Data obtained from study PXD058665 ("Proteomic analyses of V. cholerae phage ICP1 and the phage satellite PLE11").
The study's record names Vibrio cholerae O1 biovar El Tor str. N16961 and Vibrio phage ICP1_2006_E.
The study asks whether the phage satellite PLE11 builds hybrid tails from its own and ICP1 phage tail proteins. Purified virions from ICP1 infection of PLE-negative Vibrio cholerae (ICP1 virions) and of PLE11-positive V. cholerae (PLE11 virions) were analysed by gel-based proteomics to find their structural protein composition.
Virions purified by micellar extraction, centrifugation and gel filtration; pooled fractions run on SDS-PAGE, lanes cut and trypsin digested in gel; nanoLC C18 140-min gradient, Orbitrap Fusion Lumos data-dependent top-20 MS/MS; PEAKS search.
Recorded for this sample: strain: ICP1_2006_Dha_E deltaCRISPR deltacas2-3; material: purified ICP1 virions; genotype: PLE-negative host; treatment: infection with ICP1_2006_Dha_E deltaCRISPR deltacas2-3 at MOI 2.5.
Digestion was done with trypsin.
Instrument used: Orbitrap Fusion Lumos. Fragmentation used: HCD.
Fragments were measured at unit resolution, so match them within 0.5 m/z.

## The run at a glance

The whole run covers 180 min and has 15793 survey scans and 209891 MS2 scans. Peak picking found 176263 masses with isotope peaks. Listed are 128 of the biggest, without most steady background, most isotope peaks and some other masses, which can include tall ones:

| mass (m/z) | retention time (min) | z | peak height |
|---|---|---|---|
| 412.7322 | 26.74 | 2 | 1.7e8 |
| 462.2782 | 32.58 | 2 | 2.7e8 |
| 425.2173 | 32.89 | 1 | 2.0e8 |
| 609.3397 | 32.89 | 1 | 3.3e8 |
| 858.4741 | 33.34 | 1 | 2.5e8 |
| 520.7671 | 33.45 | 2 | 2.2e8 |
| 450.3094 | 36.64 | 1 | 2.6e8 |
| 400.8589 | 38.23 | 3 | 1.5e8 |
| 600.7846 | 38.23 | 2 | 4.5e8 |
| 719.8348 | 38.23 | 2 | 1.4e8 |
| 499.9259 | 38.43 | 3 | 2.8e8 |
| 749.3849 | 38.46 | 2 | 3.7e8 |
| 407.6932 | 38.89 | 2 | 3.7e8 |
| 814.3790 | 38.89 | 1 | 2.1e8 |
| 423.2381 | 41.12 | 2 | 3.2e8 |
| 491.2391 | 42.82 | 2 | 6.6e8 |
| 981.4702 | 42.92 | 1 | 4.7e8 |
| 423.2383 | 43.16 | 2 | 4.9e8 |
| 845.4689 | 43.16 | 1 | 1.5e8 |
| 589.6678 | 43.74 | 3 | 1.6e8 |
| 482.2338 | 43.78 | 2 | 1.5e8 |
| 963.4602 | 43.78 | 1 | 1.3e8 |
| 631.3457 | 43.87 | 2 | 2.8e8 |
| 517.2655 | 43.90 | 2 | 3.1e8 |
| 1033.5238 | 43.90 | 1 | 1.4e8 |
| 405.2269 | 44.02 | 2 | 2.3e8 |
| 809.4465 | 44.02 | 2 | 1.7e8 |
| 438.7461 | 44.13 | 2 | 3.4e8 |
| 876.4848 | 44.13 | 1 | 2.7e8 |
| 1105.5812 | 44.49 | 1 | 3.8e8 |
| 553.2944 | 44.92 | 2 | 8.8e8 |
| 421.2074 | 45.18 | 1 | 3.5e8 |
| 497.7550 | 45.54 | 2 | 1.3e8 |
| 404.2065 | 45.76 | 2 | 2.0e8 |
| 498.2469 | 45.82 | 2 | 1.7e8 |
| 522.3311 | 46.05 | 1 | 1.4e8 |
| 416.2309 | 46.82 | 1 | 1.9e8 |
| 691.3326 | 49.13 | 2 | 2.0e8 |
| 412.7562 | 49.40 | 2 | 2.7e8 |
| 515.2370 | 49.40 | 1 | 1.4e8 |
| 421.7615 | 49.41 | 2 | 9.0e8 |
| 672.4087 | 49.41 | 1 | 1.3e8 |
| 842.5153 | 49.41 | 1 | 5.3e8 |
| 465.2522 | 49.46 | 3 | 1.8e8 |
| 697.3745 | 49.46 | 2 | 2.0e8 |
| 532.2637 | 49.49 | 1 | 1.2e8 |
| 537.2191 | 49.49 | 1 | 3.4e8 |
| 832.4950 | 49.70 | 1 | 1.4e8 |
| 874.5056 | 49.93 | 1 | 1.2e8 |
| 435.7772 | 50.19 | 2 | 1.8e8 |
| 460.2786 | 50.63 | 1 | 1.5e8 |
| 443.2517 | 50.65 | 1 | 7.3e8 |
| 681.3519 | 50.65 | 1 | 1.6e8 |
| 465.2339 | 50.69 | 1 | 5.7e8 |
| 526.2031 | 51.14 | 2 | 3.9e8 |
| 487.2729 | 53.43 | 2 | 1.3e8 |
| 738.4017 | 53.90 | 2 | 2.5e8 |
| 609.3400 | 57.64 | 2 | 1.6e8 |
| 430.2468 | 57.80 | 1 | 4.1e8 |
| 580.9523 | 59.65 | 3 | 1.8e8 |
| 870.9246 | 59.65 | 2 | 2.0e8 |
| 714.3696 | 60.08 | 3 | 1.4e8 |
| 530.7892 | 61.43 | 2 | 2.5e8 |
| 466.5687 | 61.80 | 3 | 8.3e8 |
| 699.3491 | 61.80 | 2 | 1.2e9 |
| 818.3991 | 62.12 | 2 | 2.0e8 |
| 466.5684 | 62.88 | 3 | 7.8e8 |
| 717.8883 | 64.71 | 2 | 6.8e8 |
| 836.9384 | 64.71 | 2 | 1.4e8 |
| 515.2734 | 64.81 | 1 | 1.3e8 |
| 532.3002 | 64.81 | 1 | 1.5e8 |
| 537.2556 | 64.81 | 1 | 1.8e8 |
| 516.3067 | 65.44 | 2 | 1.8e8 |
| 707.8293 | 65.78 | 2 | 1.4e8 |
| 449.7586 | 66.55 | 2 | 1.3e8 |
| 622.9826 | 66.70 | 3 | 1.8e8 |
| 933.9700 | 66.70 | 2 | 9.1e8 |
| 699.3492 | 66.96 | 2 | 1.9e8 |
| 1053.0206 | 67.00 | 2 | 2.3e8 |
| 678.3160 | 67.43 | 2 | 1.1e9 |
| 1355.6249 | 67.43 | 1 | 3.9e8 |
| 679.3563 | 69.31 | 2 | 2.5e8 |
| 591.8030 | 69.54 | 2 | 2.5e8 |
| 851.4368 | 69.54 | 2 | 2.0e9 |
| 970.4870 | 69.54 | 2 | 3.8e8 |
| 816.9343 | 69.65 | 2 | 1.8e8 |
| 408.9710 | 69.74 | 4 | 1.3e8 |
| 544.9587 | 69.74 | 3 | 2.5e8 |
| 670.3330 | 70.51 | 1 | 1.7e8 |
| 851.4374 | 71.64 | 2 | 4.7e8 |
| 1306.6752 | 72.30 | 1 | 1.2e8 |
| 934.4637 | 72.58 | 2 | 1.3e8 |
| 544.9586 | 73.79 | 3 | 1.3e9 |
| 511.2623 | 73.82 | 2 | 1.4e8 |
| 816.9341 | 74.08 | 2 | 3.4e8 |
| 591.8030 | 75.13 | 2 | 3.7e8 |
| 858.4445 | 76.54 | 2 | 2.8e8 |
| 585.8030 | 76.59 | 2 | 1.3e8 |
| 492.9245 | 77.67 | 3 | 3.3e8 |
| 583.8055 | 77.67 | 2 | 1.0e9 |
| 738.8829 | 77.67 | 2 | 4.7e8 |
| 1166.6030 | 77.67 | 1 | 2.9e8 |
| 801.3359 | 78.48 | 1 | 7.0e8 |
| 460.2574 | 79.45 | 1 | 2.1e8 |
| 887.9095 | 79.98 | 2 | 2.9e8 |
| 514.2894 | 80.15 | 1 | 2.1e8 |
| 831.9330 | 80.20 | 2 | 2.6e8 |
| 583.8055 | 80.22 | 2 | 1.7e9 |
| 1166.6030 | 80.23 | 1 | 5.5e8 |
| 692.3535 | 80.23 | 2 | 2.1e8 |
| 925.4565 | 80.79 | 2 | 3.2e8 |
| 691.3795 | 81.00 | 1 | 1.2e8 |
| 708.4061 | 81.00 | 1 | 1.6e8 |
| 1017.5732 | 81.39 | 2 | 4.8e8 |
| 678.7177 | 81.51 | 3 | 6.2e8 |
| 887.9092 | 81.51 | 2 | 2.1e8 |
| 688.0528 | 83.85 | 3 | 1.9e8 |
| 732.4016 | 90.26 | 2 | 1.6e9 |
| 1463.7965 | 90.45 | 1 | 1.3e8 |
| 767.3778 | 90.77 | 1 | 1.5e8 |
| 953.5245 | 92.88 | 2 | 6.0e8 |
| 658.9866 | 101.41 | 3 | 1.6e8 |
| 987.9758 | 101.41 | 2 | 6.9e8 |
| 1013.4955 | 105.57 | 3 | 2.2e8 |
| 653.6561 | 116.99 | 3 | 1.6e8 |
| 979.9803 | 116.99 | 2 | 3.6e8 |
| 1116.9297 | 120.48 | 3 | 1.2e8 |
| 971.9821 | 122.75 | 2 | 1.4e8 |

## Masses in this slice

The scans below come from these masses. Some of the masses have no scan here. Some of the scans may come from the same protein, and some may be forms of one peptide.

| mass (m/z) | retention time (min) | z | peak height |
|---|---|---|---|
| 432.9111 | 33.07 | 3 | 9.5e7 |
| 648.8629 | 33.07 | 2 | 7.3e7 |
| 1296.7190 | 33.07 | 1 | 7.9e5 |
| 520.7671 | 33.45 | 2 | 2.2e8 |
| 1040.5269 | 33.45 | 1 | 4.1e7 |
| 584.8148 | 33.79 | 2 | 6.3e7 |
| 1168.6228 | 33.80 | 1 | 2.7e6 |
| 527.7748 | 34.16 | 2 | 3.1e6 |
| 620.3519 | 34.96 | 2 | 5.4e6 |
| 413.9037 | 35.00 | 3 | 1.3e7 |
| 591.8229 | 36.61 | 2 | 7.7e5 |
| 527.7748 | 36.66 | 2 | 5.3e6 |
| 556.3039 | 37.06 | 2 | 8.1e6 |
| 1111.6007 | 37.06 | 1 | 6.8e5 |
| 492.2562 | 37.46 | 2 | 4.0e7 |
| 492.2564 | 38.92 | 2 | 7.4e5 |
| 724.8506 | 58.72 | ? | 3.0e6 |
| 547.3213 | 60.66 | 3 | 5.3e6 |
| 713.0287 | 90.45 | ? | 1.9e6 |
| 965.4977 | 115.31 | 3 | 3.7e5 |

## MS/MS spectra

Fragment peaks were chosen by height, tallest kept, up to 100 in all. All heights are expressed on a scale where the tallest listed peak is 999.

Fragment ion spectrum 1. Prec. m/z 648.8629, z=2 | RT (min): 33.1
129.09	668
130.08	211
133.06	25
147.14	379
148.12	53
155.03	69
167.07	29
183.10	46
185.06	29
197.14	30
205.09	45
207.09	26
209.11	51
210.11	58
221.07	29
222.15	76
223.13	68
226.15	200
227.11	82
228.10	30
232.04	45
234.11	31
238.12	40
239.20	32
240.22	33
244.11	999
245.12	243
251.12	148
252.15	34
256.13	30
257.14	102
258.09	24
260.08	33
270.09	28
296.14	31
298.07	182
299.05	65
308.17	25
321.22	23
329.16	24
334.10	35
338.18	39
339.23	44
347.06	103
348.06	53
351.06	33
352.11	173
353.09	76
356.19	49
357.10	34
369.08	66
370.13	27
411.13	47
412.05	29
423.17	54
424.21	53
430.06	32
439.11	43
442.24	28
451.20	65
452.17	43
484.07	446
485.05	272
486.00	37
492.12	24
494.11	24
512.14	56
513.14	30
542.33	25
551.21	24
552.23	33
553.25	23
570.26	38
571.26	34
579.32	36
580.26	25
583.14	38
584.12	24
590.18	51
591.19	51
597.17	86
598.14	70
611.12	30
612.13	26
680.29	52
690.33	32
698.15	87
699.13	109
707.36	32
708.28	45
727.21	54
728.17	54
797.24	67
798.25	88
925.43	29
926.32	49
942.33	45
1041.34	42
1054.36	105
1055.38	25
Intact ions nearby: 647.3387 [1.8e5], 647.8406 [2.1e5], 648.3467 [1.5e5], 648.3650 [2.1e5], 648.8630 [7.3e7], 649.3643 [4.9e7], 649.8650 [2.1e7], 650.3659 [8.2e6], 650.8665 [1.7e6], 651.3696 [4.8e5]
Proposed peptide: KKVTLHC[Carbamidomethyl]ADPK
Match probability: 99%
Next best: none in contention
Assigned peaks: 129.09 = y1-H2O+, 147.14 = y1+, 226.15 = y2-H2O+, 240.22 = b2-NH3+, 244.11 = y2+, 257.14 = b2+, 338.18 = b3-H2O+, 339.23 = b3-NH3+, 356.19 = b3+, 430.06 = y4+, 570.26 = b5+, 590.18 = y5+, 707.36 = b6+, 727.21 = y6+

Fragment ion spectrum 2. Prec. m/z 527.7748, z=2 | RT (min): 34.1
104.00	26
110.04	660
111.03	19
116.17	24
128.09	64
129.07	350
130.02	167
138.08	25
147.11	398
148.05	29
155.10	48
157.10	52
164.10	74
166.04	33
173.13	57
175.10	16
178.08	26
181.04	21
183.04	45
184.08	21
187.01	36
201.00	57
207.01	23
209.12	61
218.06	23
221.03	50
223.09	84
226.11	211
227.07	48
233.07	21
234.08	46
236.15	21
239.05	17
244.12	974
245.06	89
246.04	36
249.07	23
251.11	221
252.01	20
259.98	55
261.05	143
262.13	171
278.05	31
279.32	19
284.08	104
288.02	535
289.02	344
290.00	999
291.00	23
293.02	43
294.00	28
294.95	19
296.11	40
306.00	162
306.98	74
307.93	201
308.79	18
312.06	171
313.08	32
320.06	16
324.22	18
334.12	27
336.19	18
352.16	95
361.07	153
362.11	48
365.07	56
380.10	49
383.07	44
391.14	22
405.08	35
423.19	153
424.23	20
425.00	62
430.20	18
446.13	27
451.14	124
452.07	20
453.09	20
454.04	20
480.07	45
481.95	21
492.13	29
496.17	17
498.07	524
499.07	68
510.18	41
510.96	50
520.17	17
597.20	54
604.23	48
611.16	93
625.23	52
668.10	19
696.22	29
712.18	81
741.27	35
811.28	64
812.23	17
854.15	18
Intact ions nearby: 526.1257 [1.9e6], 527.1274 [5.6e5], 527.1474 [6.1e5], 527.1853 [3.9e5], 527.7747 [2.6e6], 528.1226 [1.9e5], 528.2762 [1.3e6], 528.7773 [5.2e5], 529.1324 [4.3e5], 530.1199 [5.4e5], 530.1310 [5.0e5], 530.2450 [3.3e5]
Proposed peptide: unknown

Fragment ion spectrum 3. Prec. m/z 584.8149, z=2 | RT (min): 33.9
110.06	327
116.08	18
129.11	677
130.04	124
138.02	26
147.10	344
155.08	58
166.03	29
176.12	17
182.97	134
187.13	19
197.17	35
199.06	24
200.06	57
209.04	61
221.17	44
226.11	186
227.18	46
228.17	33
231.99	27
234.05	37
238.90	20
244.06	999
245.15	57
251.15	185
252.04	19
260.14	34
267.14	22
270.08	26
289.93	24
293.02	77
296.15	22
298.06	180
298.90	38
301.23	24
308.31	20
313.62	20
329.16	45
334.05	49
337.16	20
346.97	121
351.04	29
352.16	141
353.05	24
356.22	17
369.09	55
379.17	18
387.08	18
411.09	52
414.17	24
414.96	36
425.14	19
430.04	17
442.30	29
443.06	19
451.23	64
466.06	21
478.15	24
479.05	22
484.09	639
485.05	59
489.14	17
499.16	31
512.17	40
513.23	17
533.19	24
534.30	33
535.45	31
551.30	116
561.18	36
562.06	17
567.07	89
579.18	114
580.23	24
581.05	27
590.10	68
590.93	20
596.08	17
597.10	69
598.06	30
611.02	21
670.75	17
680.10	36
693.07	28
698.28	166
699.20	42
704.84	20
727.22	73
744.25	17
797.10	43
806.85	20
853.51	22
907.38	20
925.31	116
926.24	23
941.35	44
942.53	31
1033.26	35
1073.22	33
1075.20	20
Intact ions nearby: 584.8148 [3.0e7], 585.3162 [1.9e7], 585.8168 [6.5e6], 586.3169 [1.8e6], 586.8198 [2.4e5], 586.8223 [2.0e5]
Compared with scan 1, the neutral mass is about 128.10 Da lighter. The peaks in common include scan 1's y1+, y2+, y5+ and y6+. Moved by the same mass: that scan's b5+ to 442.30 (b4+ here), b6+ to 579.18 (b5+ here).
Proposed peptide: KVTLHC[Carbamidomethyl]ADPK
Match probability: 99%
Next best: none in contention
Assigned peaks: 110.06 = immonium H, 129.11 = y1-H2O+, 147.10 = y1+, 200.06 = a2+, 226.11 = y2-H2O+, 244.06 = y2+, 329.16 = b3+, 414.17 = a4+, 425.14 = b4-NH3+, 442.30 = b4+, 551.30 = a5+, 561.18 = b5-H2O+, 562.06 = b5-H2O+ isotope, 579.18 = b5+, 580.23 = b5+ isotope, 590.10 = y5+, 590.93 = y5+ isotope, 727.22 = y6+, 907.38 = b8-H2O+, 925.31 = b8+, 926.24 = b8+ isotope, 941.35 = y8+, 942.53 = y8+ isotope

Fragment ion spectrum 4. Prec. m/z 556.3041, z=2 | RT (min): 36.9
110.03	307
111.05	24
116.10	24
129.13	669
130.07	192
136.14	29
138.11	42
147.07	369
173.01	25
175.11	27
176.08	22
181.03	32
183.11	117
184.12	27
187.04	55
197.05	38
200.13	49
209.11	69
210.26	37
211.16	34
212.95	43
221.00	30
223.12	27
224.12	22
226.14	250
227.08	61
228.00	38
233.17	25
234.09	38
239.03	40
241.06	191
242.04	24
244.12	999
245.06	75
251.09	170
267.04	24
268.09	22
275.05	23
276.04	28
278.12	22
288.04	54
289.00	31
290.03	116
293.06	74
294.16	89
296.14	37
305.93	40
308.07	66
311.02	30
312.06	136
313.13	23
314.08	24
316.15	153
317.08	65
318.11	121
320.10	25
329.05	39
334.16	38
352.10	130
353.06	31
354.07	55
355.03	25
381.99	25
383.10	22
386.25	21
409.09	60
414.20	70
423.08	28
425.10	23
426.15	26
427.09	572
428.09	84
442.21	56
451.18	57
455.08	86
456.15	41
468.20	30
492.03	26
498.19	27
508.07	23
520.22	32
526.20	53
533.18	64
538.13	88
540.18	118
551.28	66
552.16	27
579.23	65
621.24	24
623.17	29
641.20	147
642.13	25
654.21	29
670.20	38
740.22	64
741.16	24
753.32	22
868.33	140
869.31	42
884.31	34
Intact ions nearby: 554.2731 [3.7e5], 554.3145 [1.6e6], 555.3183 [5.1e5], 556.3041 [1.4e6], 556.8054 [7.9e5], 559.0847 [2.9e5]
Against scan 3, the neutral mass is about 57.02 Da lighter. Recurring here: that scan's b4+, b5+, y1+ and y2+. Shifted by that mass: that scan's b8+ to 868.33, y5+ to 533.18, y6+ to 670.20, y8+ to 884.31.
Proposed peptide: KVTLHCADPK
Match probability: 99%
Next best: none in contention
Assigned peaks: 110.03 = immonium H, 129.13 = y1-H2O+, 147.07 = y1+, 200.13 = a2+, 226.14 = y2-H2O+, 244.12 = y2+, 312.06 = b3-NH3+, 442.21 = b4+, 533.18 = y5+, 579.23 = b5+, 670.20 = y6+, 753.32 = b7+, 868.33 = b8+, 869.31 = b8+ isotope, 884.31 = y8+

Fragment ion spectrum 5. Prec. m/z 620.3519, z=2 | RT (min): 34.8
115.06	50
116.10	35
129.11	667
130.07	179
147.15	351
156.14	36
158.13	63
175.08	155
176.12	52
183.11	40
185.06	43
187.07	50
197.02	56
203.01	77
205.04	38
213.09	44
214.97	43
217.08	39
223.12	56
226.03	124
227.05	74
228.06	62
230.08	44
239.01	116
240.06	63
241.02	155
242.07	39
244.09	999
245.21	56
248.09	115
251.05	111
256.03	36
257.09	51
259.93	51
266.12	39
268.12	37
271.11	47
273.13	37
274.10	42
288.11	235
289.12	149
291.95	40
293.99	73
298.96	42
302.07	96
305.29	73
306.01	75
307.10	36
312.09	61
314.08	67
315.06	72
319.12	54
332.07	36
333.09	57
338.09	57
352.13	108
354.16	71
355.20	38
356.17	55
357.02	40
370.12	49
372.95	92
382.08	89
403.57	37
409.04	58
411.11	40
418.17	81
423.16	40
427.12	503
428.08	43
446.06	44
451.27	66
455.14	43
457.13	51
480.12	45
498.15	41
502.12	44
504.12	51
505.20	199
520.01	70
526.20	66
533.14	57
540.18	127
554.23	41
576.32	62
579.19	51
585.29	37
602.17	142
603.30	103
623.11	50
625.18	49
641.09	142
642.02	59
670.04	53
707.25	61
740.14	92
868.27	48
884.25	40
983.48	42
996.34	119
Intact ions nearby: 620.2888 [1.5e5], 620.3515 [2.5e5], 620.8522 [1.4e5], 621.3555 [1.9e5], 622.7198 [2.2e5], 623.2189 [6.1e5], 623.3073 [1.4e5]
Compared with scan 1, the neutral mass is about 57.02 Da lighter. Shared peaks include scan 1's b2+, b3+, b6+, y1+ and y2+. Shifted by that mass: scan 1's y5+ to 533.14.
Proposed peptide: KKVTLHCADPK
Match probability: 98%
Next best: none in contention
Assigned peaks: 129.11 = y1-H2O+, 147.15 = y1+, 226.03 = y2-H2O+, 239.01 = b2-H2O+, 244.09 = y2+, 257.09 = b2+, 356.17 = b3+, 457.13 = b4+, 533.14 = y5+, 707.25 = b6+, 983.48 = y9+, 996.34 = b9+

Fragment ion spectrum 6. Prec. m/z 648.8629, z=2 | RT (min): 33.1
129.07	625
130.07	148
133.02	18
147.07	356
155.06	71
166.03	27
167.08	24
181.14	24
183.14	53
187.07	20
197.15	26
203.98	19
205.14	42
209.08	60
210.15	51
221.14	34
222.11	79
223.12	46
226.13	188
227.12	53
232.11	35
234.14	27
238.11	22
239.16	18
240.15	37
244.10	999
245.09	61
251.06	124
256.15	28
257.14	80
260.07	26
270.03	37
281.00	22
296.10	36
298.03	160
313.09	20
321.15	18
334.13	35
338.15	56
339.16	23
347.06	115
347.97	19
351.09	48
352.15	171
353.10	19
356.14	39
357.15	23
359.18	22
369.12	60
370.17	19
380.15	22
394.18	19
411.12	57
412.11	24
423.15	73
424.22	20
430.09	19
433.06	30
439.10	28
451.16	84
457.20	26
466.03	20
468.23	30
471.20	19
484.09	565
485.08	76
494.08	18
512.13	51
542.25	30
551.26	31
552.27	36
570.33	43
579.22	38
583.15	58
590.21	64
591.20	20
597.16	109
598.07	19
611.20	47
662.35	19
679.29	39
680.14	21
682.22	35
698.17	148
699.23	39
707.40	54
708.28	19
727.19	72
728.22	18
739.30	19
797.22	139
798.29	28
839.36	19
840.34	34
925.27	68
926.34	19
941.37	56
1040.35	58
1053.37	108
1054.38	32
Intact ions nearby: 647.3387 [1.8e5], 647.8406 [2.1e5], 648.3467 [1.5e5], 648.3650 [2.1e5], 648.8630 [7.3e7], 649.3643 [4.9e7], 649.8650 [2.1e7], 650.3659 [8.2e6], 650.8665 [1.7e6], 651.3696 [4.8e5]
Same precursor as scan 1 and at about the same time. Recurring here: scan 1's b2+, b3+, b5+, b6+, y1+, y2+, y5+ and y6+.
Proposed peptide: KKVTLHC[Carbamidomethyl]ADPK
Match probability: 99%
Next best: none in contention
Assigned peaks: 129.07 = y1-H2O+, 147.07 = y1+, 226.13 = y2-H2O+, 240.15 = b2-NH3+, 244.10 = y2+, 257.14 = b2+, 338.15 = b3-H2O+, 356.14 = b3+, 359.18 = y3+, 457.20 = b4+, 552.27 = b5-H2O+, 570.33 = b5+, 590.21 = y5+, 591.20 = y5+ isotope, 707.40 = b6+, 708.28 = b6+ isotope, 727.19 = y6+, 728.22 = y6+ isotope, 840.34 = y7+, 941.37 = y8+, 1053.37 = b9+, 1054.38 = b9+ isotope

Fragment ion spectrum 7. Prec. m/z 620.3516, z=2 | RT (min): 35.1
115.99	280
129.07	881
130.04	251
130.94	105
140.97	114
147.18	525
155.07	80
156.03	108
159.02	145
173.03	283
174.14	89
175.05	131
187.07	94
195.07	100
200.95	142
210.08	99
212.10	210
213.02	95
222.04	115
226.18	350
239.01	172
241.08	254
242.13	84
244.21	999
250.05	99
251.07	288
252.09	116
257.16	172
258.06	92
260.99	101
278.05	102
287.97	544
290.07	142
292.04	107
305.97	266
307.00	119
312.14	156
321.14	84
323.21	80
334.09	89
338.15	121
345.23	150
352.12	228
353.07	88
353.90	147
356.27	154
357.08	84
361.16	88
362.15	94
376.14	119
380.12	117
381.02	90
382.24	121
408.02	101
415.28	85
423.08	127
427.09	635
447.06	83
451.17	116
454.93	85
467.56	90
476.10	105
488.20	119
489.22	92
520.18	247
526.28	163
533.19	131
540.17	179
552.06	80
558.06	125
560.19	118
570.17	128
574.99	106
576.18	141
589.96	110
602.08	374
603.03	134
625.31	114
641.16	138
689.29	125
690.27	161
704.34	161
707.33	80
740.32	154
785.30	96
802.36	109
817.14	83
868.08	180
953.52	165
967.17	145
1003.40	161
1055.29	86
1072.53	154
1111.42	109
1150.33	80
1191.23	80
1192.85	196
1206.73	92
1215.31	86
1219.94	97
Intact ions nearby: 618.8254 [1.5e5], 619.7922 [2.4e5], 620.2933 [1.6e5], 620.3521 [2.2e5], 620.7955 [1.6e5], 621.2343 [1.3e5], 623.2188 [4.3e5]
Same precursor as scan 5 and at about the same time. Recurring here: scan 5's b2+, b3+, b6+, y1+, y2+ and y5+.
Proposed peptide: KKVTLHCADPK
Match probability: 98%
Next best: none in contention
Assigned peaks: 129.07 = y1-H2O+, 147.18 = y1+, 226.18 = y2-H2O+, 244.21 = y2+, 257.16 = b2+, 338.15 = b3-H2O+, 356.27 = b3+, 533.19 = y5+, 707.33 = b6+

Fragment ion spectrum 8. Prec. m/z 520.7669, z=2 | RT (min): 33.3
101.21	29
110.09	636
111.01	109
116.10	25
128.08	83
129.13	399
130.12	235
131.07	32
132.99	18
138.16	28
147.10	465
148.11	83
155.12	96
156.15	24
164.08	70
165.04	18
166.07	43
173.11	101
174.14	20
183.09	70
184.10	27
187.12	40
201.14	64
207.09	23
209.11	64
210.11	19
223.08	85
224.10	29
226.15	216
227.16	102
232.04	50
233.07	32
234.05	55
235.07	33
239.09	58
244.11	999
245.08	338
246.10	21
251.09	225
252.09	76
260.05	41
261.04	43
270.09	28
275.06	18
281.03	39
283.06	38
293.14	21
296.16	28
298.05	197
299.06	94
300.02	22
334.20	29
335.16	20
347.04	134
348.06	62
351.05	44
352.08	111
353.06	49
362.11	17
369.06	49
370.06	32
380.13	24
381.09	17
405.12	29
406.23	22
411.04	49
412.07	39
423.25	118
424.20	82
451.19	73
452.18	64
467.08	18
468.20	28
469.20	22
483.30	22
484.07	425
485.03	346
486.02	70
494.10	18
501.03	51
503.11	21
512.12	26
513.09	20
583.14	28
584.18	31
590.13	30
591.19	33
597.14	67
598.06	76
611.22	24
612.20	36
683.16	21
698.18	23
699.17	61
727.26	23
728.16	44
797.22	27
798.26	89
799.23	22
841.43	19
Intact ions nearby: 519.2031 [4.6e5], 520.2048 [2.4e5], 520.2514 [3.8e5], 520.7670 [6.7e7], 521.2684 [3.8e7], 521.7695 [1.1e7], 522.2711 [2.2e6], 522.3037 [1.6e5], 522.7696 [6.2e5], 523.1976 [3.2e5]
Compared with scan 4, this peptide measures about 71.07 Da lighter. The peaks in common include scan 4's y1+ and y2+. Shifted by that mass: that scan's b8+ to 797.22 (b7+ here).
Proposed peptide: VTLHC[Carbamidomethyl]ADPK
Match probability: 99%
Next best: none in contention
Assigned peaks: 110.09 = immonium H, 129.13 = y1-H2O+, 147.10 = y1+, 173.11 = a2+, 183.09 = b2-H2O+, 201.14 = b2+, 226.15 = y2-H2O+ or b4++, 244.11 = y2+, 296.16 = b3-H2O+, 423.25 = a4+, 451.19 = b4+, 611.22 = b5+, 727.26 = y6+, 797.22 = b7+

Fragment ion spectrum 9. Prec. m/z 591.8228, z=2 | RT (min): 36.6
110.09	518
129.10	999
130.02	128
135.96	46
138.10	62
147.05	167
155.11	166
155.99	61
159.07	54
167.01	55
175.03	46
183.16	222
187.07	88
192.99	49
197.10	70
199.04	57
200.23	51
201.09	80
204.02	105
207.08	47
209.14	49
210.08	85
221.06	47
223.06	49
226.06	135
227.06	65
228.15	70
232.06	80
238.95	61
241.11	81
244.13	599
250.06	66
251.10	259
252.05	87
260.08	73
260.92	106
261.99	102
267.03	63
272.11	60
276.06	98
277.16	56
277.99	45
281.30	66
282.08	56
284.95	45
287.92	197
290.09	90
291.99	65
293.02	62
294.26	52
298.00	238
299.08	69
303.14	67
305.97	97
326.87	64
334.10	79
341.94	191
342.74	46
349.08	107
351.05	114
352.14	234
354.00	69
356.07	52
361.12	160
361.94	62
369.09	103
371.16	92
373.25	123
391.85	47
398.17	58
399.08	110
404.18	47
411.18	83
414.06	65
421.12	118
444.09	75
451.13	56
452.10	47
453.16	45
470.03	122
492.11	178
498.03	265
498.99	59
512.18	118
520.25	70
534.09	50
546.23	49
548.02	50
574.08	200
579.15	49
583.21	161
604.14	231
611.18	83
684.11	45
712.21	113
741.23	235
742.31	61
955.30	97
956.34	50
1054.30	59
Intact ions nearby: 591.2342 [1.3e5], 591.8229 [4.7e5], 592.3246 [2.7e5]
Proposed peptide: unknown

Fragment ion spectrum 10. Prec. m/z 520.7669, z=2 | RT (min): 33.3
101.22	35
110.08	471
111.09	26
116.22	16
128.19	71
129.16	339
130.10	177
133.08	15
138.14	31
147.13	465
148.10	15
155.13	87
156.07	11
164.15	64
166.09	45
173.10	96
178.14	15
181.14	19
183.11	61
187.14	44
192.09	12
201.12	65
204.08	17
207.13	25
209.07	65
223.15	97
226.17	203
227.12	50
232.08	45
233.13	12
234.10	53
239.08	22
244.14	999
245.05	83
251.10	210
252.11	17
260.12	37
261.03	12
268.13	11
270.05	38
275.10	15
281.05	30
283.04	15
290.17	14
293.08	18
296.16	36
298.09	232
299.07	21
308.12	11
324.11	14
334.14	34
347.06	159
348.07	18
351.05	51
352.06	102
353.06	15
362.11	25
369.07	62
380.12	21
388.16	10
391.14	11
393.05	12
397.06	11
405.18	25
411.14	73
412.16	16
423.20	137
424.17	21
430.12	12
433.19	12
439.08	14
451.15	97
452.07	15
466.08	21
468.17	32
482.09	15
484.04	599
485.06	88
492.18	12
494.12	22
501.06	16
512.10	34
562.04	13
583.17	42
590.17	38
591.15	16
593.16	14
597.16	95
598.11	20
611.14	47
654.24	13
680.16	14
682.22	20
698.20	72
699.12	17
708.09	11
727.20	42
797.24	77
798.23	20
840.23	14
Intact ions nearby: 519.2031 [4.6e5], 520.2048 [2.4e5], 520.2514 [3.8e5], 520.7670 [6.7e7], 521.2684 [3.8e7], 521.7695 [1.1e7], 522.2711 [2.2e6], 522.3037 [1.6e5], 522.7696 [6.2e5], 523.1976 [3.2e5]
The same precursor as scan 8 and at about the same time. The peaks in common include scan 8's b2+, b4+, y1+, y2+ and y6+.
Proposed peptide: VTLHC[Carbamidomethyl]ADPK
Match probability: 99%
Next best: none in contention
Assigned peaks: 110.08 = immonium H, 129.16 = y1-H2O+, 147.13 = y1+, 173.10 = a2+, 183.11 = b2-H2O+, 201.12 = b2+, 226.17 = y2-H2O+, 244.14 = y2+, 296.16 = b3-H2O+, 451.15 = b4+, 452.07 = b4+ isotope, 590.17 = y5+, 591.15 = y5+ isotope, 682.22 = b6+, 727.20 = y6+

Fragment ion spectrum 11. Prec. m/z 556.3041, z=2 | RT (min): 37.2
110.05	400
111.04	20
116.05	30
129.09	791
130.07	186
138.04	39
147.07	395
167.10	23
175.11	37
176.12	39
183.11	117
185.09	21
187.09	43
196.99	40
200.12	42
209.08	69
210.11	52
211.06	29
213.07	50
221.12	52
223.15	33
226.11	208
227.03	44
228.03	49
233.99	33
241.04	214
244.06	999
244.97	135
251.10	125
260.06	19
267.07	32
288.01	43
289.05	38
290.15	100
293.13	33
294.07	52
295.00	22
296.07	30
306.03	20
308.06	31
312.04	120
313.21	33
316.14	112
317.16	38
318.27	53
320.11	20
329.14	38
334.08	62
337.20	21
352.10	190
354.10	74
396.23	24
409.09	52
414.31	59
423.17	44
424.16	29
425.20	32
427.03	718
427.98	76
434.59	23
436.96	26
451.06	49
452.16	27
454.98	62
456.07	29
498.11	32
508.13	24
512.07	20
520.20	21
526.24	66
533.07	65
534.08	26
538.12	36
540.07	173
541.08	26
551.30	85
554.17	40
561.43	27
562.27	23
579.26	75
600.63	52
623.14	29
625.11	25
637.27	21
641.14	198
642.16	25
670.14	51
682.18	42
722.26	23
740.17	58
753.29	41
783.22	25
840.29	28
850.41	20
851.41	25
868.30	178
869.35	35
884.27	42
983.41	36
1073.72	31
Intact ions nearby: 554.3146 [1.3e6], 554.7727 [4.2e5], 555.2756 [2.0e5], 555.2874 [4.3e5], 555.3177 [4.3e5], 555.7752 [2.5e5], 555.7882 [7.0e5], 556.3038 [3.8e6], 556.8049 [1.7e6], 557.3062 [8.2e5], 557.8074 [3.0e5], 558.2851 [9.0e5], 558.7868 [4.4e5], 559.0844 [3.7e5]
Same precursor as scan 4 and at about the same time. Shared peaks include that scan's b5+, b7+, b8+, y1+, y2+, y5+, y6+ and y8+.
Proposed peptide: KVTLHCADPK
Match probability: 99%
Next best: none in contention
Assigned peaks: 110.05 = immonium H, 129.09 = y1-H2O+, 147.07 = y1+, 200.12 = a2+, 226.11 = y2-H2O+, 228.03 = b2+, 244.06 = y2+, 290.15 = b5++, 312.04 = b3-NH3+, 329.14 = b3+, 414.31 = a4+, 425.20 = b4-NH3+, 533.07 = y5+, 534.08 = y5+ isotope, 551.30 = a5+, 579.26 = b5+, 670.14 = y6+, 753.29 = b7+, 783.22 = y7+, 850.41 = b8-H2O+, 851.41 = b8-NH3+, 868.30 = b8+, 869.35 = b8+ isotope, 884.27 = y8+, 983.41 = y9+

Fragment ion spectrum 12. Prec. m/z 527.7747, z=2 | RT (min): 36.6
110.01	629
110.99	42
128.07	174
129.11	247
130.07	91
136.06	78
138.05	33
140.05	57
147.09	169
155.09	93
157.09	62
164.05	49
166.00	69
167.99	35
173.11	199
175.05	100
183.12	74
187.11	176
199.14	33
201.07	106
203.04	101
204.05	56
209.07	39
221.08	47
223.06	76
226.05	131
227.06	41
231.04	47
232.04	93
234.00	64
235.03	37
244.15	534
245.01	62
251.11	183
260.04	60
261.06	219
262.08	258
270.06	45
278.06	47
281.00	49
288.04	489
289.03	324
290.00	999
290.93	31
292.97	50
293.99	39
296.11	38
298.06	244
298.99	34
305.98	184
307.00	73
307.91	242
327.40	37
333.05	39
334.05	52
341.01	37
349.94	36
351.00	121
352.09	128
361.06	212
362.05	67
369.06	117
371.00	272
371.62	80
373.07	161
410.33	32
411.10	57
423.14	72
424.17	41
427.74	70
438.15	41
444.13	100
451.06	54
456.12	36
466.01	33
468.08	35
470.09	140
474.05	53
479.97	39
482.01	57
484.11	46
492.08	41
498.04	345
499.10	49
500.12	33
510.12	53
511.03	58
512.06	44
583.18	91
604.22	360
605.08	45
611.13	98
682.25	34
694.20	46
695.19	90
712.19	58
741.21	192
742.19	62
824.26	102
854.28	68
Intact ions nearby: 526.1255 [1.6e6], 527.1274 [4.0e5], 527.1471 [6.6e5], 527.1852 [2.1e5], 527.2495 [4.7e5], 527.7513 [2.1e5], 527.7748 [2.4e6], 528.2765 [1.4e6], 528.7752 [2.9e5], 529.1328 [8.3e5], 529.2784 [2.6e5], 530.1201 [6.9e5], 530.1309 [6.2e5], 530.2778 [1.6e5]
Proposed peptide: no reliable match

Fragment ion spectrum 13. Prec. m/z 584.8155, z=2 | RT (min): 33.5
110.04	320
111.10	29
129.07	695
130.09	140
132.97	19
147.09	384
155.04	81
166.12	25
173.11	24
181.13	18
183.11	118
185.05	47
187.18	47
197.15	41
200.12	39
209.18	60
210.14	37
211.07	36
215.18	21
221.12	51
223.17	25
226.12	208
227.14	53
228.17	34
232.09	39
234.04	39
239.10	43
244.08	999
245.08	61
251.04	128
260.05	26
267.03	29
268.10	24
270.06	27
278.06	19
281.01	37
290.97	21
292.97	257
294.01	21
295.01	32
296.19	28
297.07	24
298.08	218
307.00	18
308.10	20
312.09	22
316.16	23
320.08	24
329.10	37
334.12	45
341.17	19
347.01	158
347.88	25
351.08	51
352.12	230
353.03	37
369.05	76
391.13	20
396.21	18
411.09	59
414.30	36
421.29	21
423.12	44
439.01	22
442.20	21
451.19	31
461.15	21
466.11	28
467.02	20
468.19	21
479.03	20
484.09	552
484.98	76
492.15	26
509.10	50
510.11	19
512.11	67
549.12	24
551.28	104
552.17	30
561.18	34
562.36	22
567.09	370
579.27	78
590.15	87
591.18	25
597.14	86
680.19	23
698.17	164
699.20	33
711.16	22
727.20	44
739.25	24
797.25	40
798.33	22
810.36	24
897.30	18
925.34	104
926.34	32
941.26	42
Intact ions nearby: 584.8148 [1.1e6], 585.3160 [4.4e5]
Same precursor as scan 3 and at about the same time. The peaks in common include scan 3's b3+, b4+, b5+, b8+, y1+, y2+, y5+ and y6+.
Proposed peptide: KVTLHC[Carbamidomethyl]ADPK
Match probability: 99%
Next best: none in contention
Assigned peaks: 110.04 = immonium H, 129.07 = y1-H2O+, 147.09 = y1+, 200.12 = a2+, 226.12 = y2-H2O+, 244.08 = y2+, 312.09 = b3-NH3+, 329.10 = b3+, 414.30 = a4+, 442.20 = b4+, 551.28 = a5+, 561.18 = b5-H2O+, 579.27 = b5+, 590.15 = y5+, 591.18 = y5+ isotope, 727.20 = y6+, 739.25 = b6+, 810.36 = b7+, 925.34 = b8+, 926.34 = b8+ isotope

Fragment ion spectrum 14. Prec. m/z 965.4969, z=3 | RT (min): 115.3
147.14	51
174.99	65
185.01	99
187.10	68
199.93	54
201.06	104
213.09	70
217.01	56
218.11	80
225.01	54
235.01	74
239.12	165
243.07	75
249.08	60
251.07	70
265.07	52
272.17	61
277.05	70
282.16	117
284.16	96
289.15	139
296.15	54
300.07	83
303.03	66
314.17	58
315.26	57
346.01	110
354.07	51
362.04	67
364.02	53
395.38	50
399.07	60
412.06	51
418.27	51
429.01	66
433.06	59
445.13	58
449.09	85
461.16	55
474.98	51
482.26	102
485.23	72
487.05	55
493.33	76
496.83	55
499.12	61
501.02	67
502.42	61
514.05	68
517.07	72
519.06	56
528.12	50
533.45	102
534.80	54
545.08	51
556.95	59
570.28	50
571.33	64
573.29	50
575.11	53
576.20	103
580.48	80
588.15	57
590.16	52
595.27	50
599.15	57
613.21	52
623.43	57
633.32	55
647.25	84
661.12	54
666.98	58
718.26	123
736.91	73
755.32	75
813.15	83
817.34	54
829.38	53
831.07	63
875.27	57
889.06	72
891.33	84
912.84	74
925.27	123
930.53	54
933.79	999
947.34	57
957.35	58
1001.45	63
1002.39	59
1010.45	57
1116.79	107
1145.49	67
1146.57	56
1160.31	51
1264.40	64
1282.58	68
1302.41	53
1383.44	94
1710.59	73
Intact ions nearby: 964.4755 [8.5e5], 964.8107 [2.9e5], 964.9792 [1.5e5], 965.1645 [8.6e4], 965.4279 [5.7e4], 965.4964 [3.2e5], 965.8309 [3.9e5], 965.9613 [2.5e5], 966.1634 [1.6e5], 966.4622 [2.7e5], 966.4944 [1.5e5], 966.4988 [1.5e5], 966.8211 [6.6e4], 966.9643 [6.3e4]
Proposed peptide: LSM[Oxidation]ESVLVTVTATM[Dioxidation]THGSALVAAGTEAAK
Match probability: 80%
Next best: none in contention
Assigned peaks: 147.14 = y1+, 201.06 = b2+, 218.11 = y2+, 239.12 = b4++, 289.15 = y3+, 418.27 = y4+, 449.09 = a4+, 576.20 = y6+, 647.25 = y7+, 718.26 = y8+, 817.34 = y9+, 930.53 = y10+, 947.34 = b18++, 1001.45 = y11+, 1010.45 = y21++, 1116.79 = y23++, 1145.49 = y13+, 1146.57 = y13+ isotope, 1282.58 = y14+

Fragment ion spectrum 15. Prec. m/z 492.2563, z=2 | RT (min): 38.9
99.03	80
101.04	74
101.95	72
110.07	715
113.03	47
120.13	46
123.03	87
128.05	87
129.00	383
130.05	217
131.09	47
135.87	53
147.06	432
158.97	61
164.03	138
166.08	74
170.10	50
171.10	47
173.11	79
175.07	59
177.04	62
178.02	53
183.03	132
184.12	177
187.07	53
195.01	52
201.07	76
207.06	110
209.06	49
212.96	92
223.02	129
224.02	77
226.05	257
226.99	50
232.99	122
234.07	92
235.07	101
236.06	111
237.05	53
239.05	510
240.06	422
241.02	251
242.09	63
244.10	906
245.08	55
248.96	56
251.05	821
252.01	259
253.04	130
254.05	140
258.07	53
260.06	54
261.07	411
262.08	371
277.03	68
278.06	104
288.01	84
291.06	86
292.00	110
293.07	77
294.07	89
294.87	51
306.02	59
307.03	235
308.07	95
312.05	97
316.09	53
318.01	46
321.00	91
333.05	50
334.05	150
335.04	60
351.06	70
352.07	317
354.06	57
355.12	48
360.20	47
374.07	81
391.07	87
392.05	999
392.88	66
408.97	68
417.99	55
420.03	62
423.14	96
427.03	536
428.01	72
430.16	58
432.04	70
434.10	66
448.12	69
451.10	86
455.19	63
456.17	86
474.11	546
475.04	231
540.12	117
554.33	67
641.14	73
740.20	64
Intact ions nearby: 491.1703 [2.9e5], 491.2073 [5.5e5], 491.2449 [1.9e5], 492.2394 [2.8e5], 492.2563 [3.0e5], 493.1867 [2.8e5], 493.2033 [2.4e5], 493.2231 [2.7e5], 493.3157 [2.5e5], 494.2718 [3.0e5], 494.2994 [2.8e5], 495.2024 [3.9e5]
Compared with scan 8, the neutral mass is about 57.02 Da lighter. Shared peaks include that scan's b2+, b4+, y1+ and y2+. Moved by the same mass: scan 8's b5+ to 554.33, b7+ to 740.20.
Proposed peptide: VTLHCADPK
Match probability: 85%
Next best: none in contention
Assigned peaks: 110.07 = immonium H, 129.00 = y1-H2O+, 147.06 = y1+, 173.11 = a2+, 183.03 = b2-H2O+, 201.07 = b2+, 244.10 = y2+, 392.05 = y7++, 430.16 = y4+, 451.10 = b4+, 554.33 = b5+, 740.20 = b7+

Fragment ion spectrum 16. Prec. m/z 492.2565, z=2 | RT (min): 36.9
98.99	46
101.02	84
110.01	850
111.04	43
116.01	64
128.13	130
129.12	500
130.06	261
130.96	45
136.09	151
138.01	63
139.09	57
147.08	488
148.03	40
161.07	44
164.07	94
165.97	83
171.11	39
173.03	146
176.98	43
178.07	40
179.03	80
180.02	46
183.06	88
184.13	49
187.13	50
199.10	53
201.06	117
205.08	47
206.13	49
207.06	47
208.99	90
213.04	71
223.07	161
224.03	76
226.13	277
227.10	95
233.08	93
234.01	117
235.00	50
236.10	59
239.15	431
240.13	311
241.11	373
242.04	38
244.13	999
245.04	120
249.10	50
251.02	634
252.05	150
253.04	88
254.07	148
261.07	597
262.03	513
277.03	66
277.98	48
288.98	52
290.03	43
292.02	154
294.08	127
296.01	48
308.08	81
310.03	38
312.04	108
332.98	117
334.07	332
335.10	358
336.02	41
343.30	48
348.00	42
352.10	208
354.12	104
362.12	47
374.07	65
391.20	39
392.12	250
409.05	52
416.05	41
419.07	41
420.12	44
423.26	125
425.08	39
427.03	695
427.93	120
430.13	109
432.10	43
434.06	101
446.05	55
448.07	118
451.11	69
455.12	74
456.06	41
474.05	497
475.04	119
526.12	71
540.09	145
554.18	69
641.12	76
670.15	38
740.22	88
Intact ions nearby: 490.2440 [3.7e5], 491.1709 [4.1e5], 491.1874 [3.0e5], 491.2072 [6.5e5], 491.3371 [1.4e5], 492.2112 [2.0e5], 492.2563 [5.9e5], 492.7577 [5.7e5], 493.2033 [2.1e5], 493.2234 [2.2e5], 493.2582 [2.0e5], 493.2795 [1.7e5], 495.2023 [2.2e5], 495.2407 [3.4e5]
Same precursor as scan 15, but 2 min earlier. Shared peaks include that scan's b2+, b5+, b7+, y1+, y2+ and y4+.
Proposed peptide: VTLHCADPK
Match probability: 90%
Next best: none in contention
Assigned peaks: 110.01 = immonium H, 129.12 = y1-H2O+, 147.08 = y1+, 173.03 = a2+, 183.06 = b2-H2O+, 201.06 = b2+, 226.13 = y2-H2O+ or b4++, 244.13 = y2+, 430.13 = y4+, 554.18 = b5+, 740.22 = b7+

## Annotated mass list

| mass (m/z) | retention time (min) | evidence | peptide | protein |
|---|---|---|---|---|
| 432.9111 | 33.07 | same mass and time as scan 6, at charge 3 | KKVTLHC[Carbamidomethyl]ADPK | ORF123 |
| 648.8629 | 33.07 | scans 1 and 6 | KKVTLHC[Carbamidomethyl]ADPK | ORF123 |
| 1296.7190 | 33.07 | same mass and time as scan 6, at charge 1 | KKVTLHC[Carbamidomethyl]ADPK | ORF123 |
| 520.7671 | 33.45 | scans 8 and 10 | VTLHC[Carbamidomethyl]ADPK | ORF123 |
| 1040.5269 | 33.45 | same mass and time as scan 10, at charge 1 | VTLHC[Carbamidomethyl]ADPK | ORF123 |
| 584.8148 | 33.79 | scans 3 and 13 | KVTLHC[Carbamidomethyl]ADPK | ORF123 |
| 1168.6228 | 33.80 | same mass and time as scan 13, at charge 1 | KVTLHC[Carbamidomethyl]ADPK | ORF123 |
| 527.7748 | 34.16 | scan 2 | unlabelled | - |
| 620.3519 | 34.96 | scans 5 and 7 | KKVTLHCADPK | ORF123 |
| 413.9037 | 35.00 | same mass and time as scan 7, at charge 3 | KKVTLHCADPK | ORF123 |
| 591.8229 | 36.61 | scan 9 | unlabelled | - |
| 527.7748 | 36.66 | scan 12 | unlabelled | - |
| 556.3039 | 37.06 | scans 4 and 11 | KVTLHCADPK | ORF123 |
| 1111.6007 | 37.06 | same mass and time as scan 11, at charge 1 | KVTLHCADPK | ORF123 |
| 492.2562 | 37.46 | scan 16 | VTLHCADPK | ORF123 |
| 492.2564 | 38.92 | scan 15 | VTLHCADPK | ORF123 |
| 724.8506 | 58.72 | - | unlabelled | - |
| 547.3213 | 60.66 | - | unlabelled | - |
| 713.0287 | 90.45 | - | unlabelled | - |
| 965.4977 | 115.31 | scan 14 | LSM[Oxidation]ESVLVTVTATM[Dioxidation]THGSALVAAGTEAAK (uncertain) | ORF123, if the peptide is right |

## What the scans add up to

- Scans 1, 3, 4, 5, 6, 7, 8, 10, 11, 13, 15 and 16: 3 peptides of Uncharacterized protein ORF123 (ORF123, F1D1E6, Vibrio phage ICP1). These scans cover residues 7-17 of its 127 residues. Scan 14 may belong here too.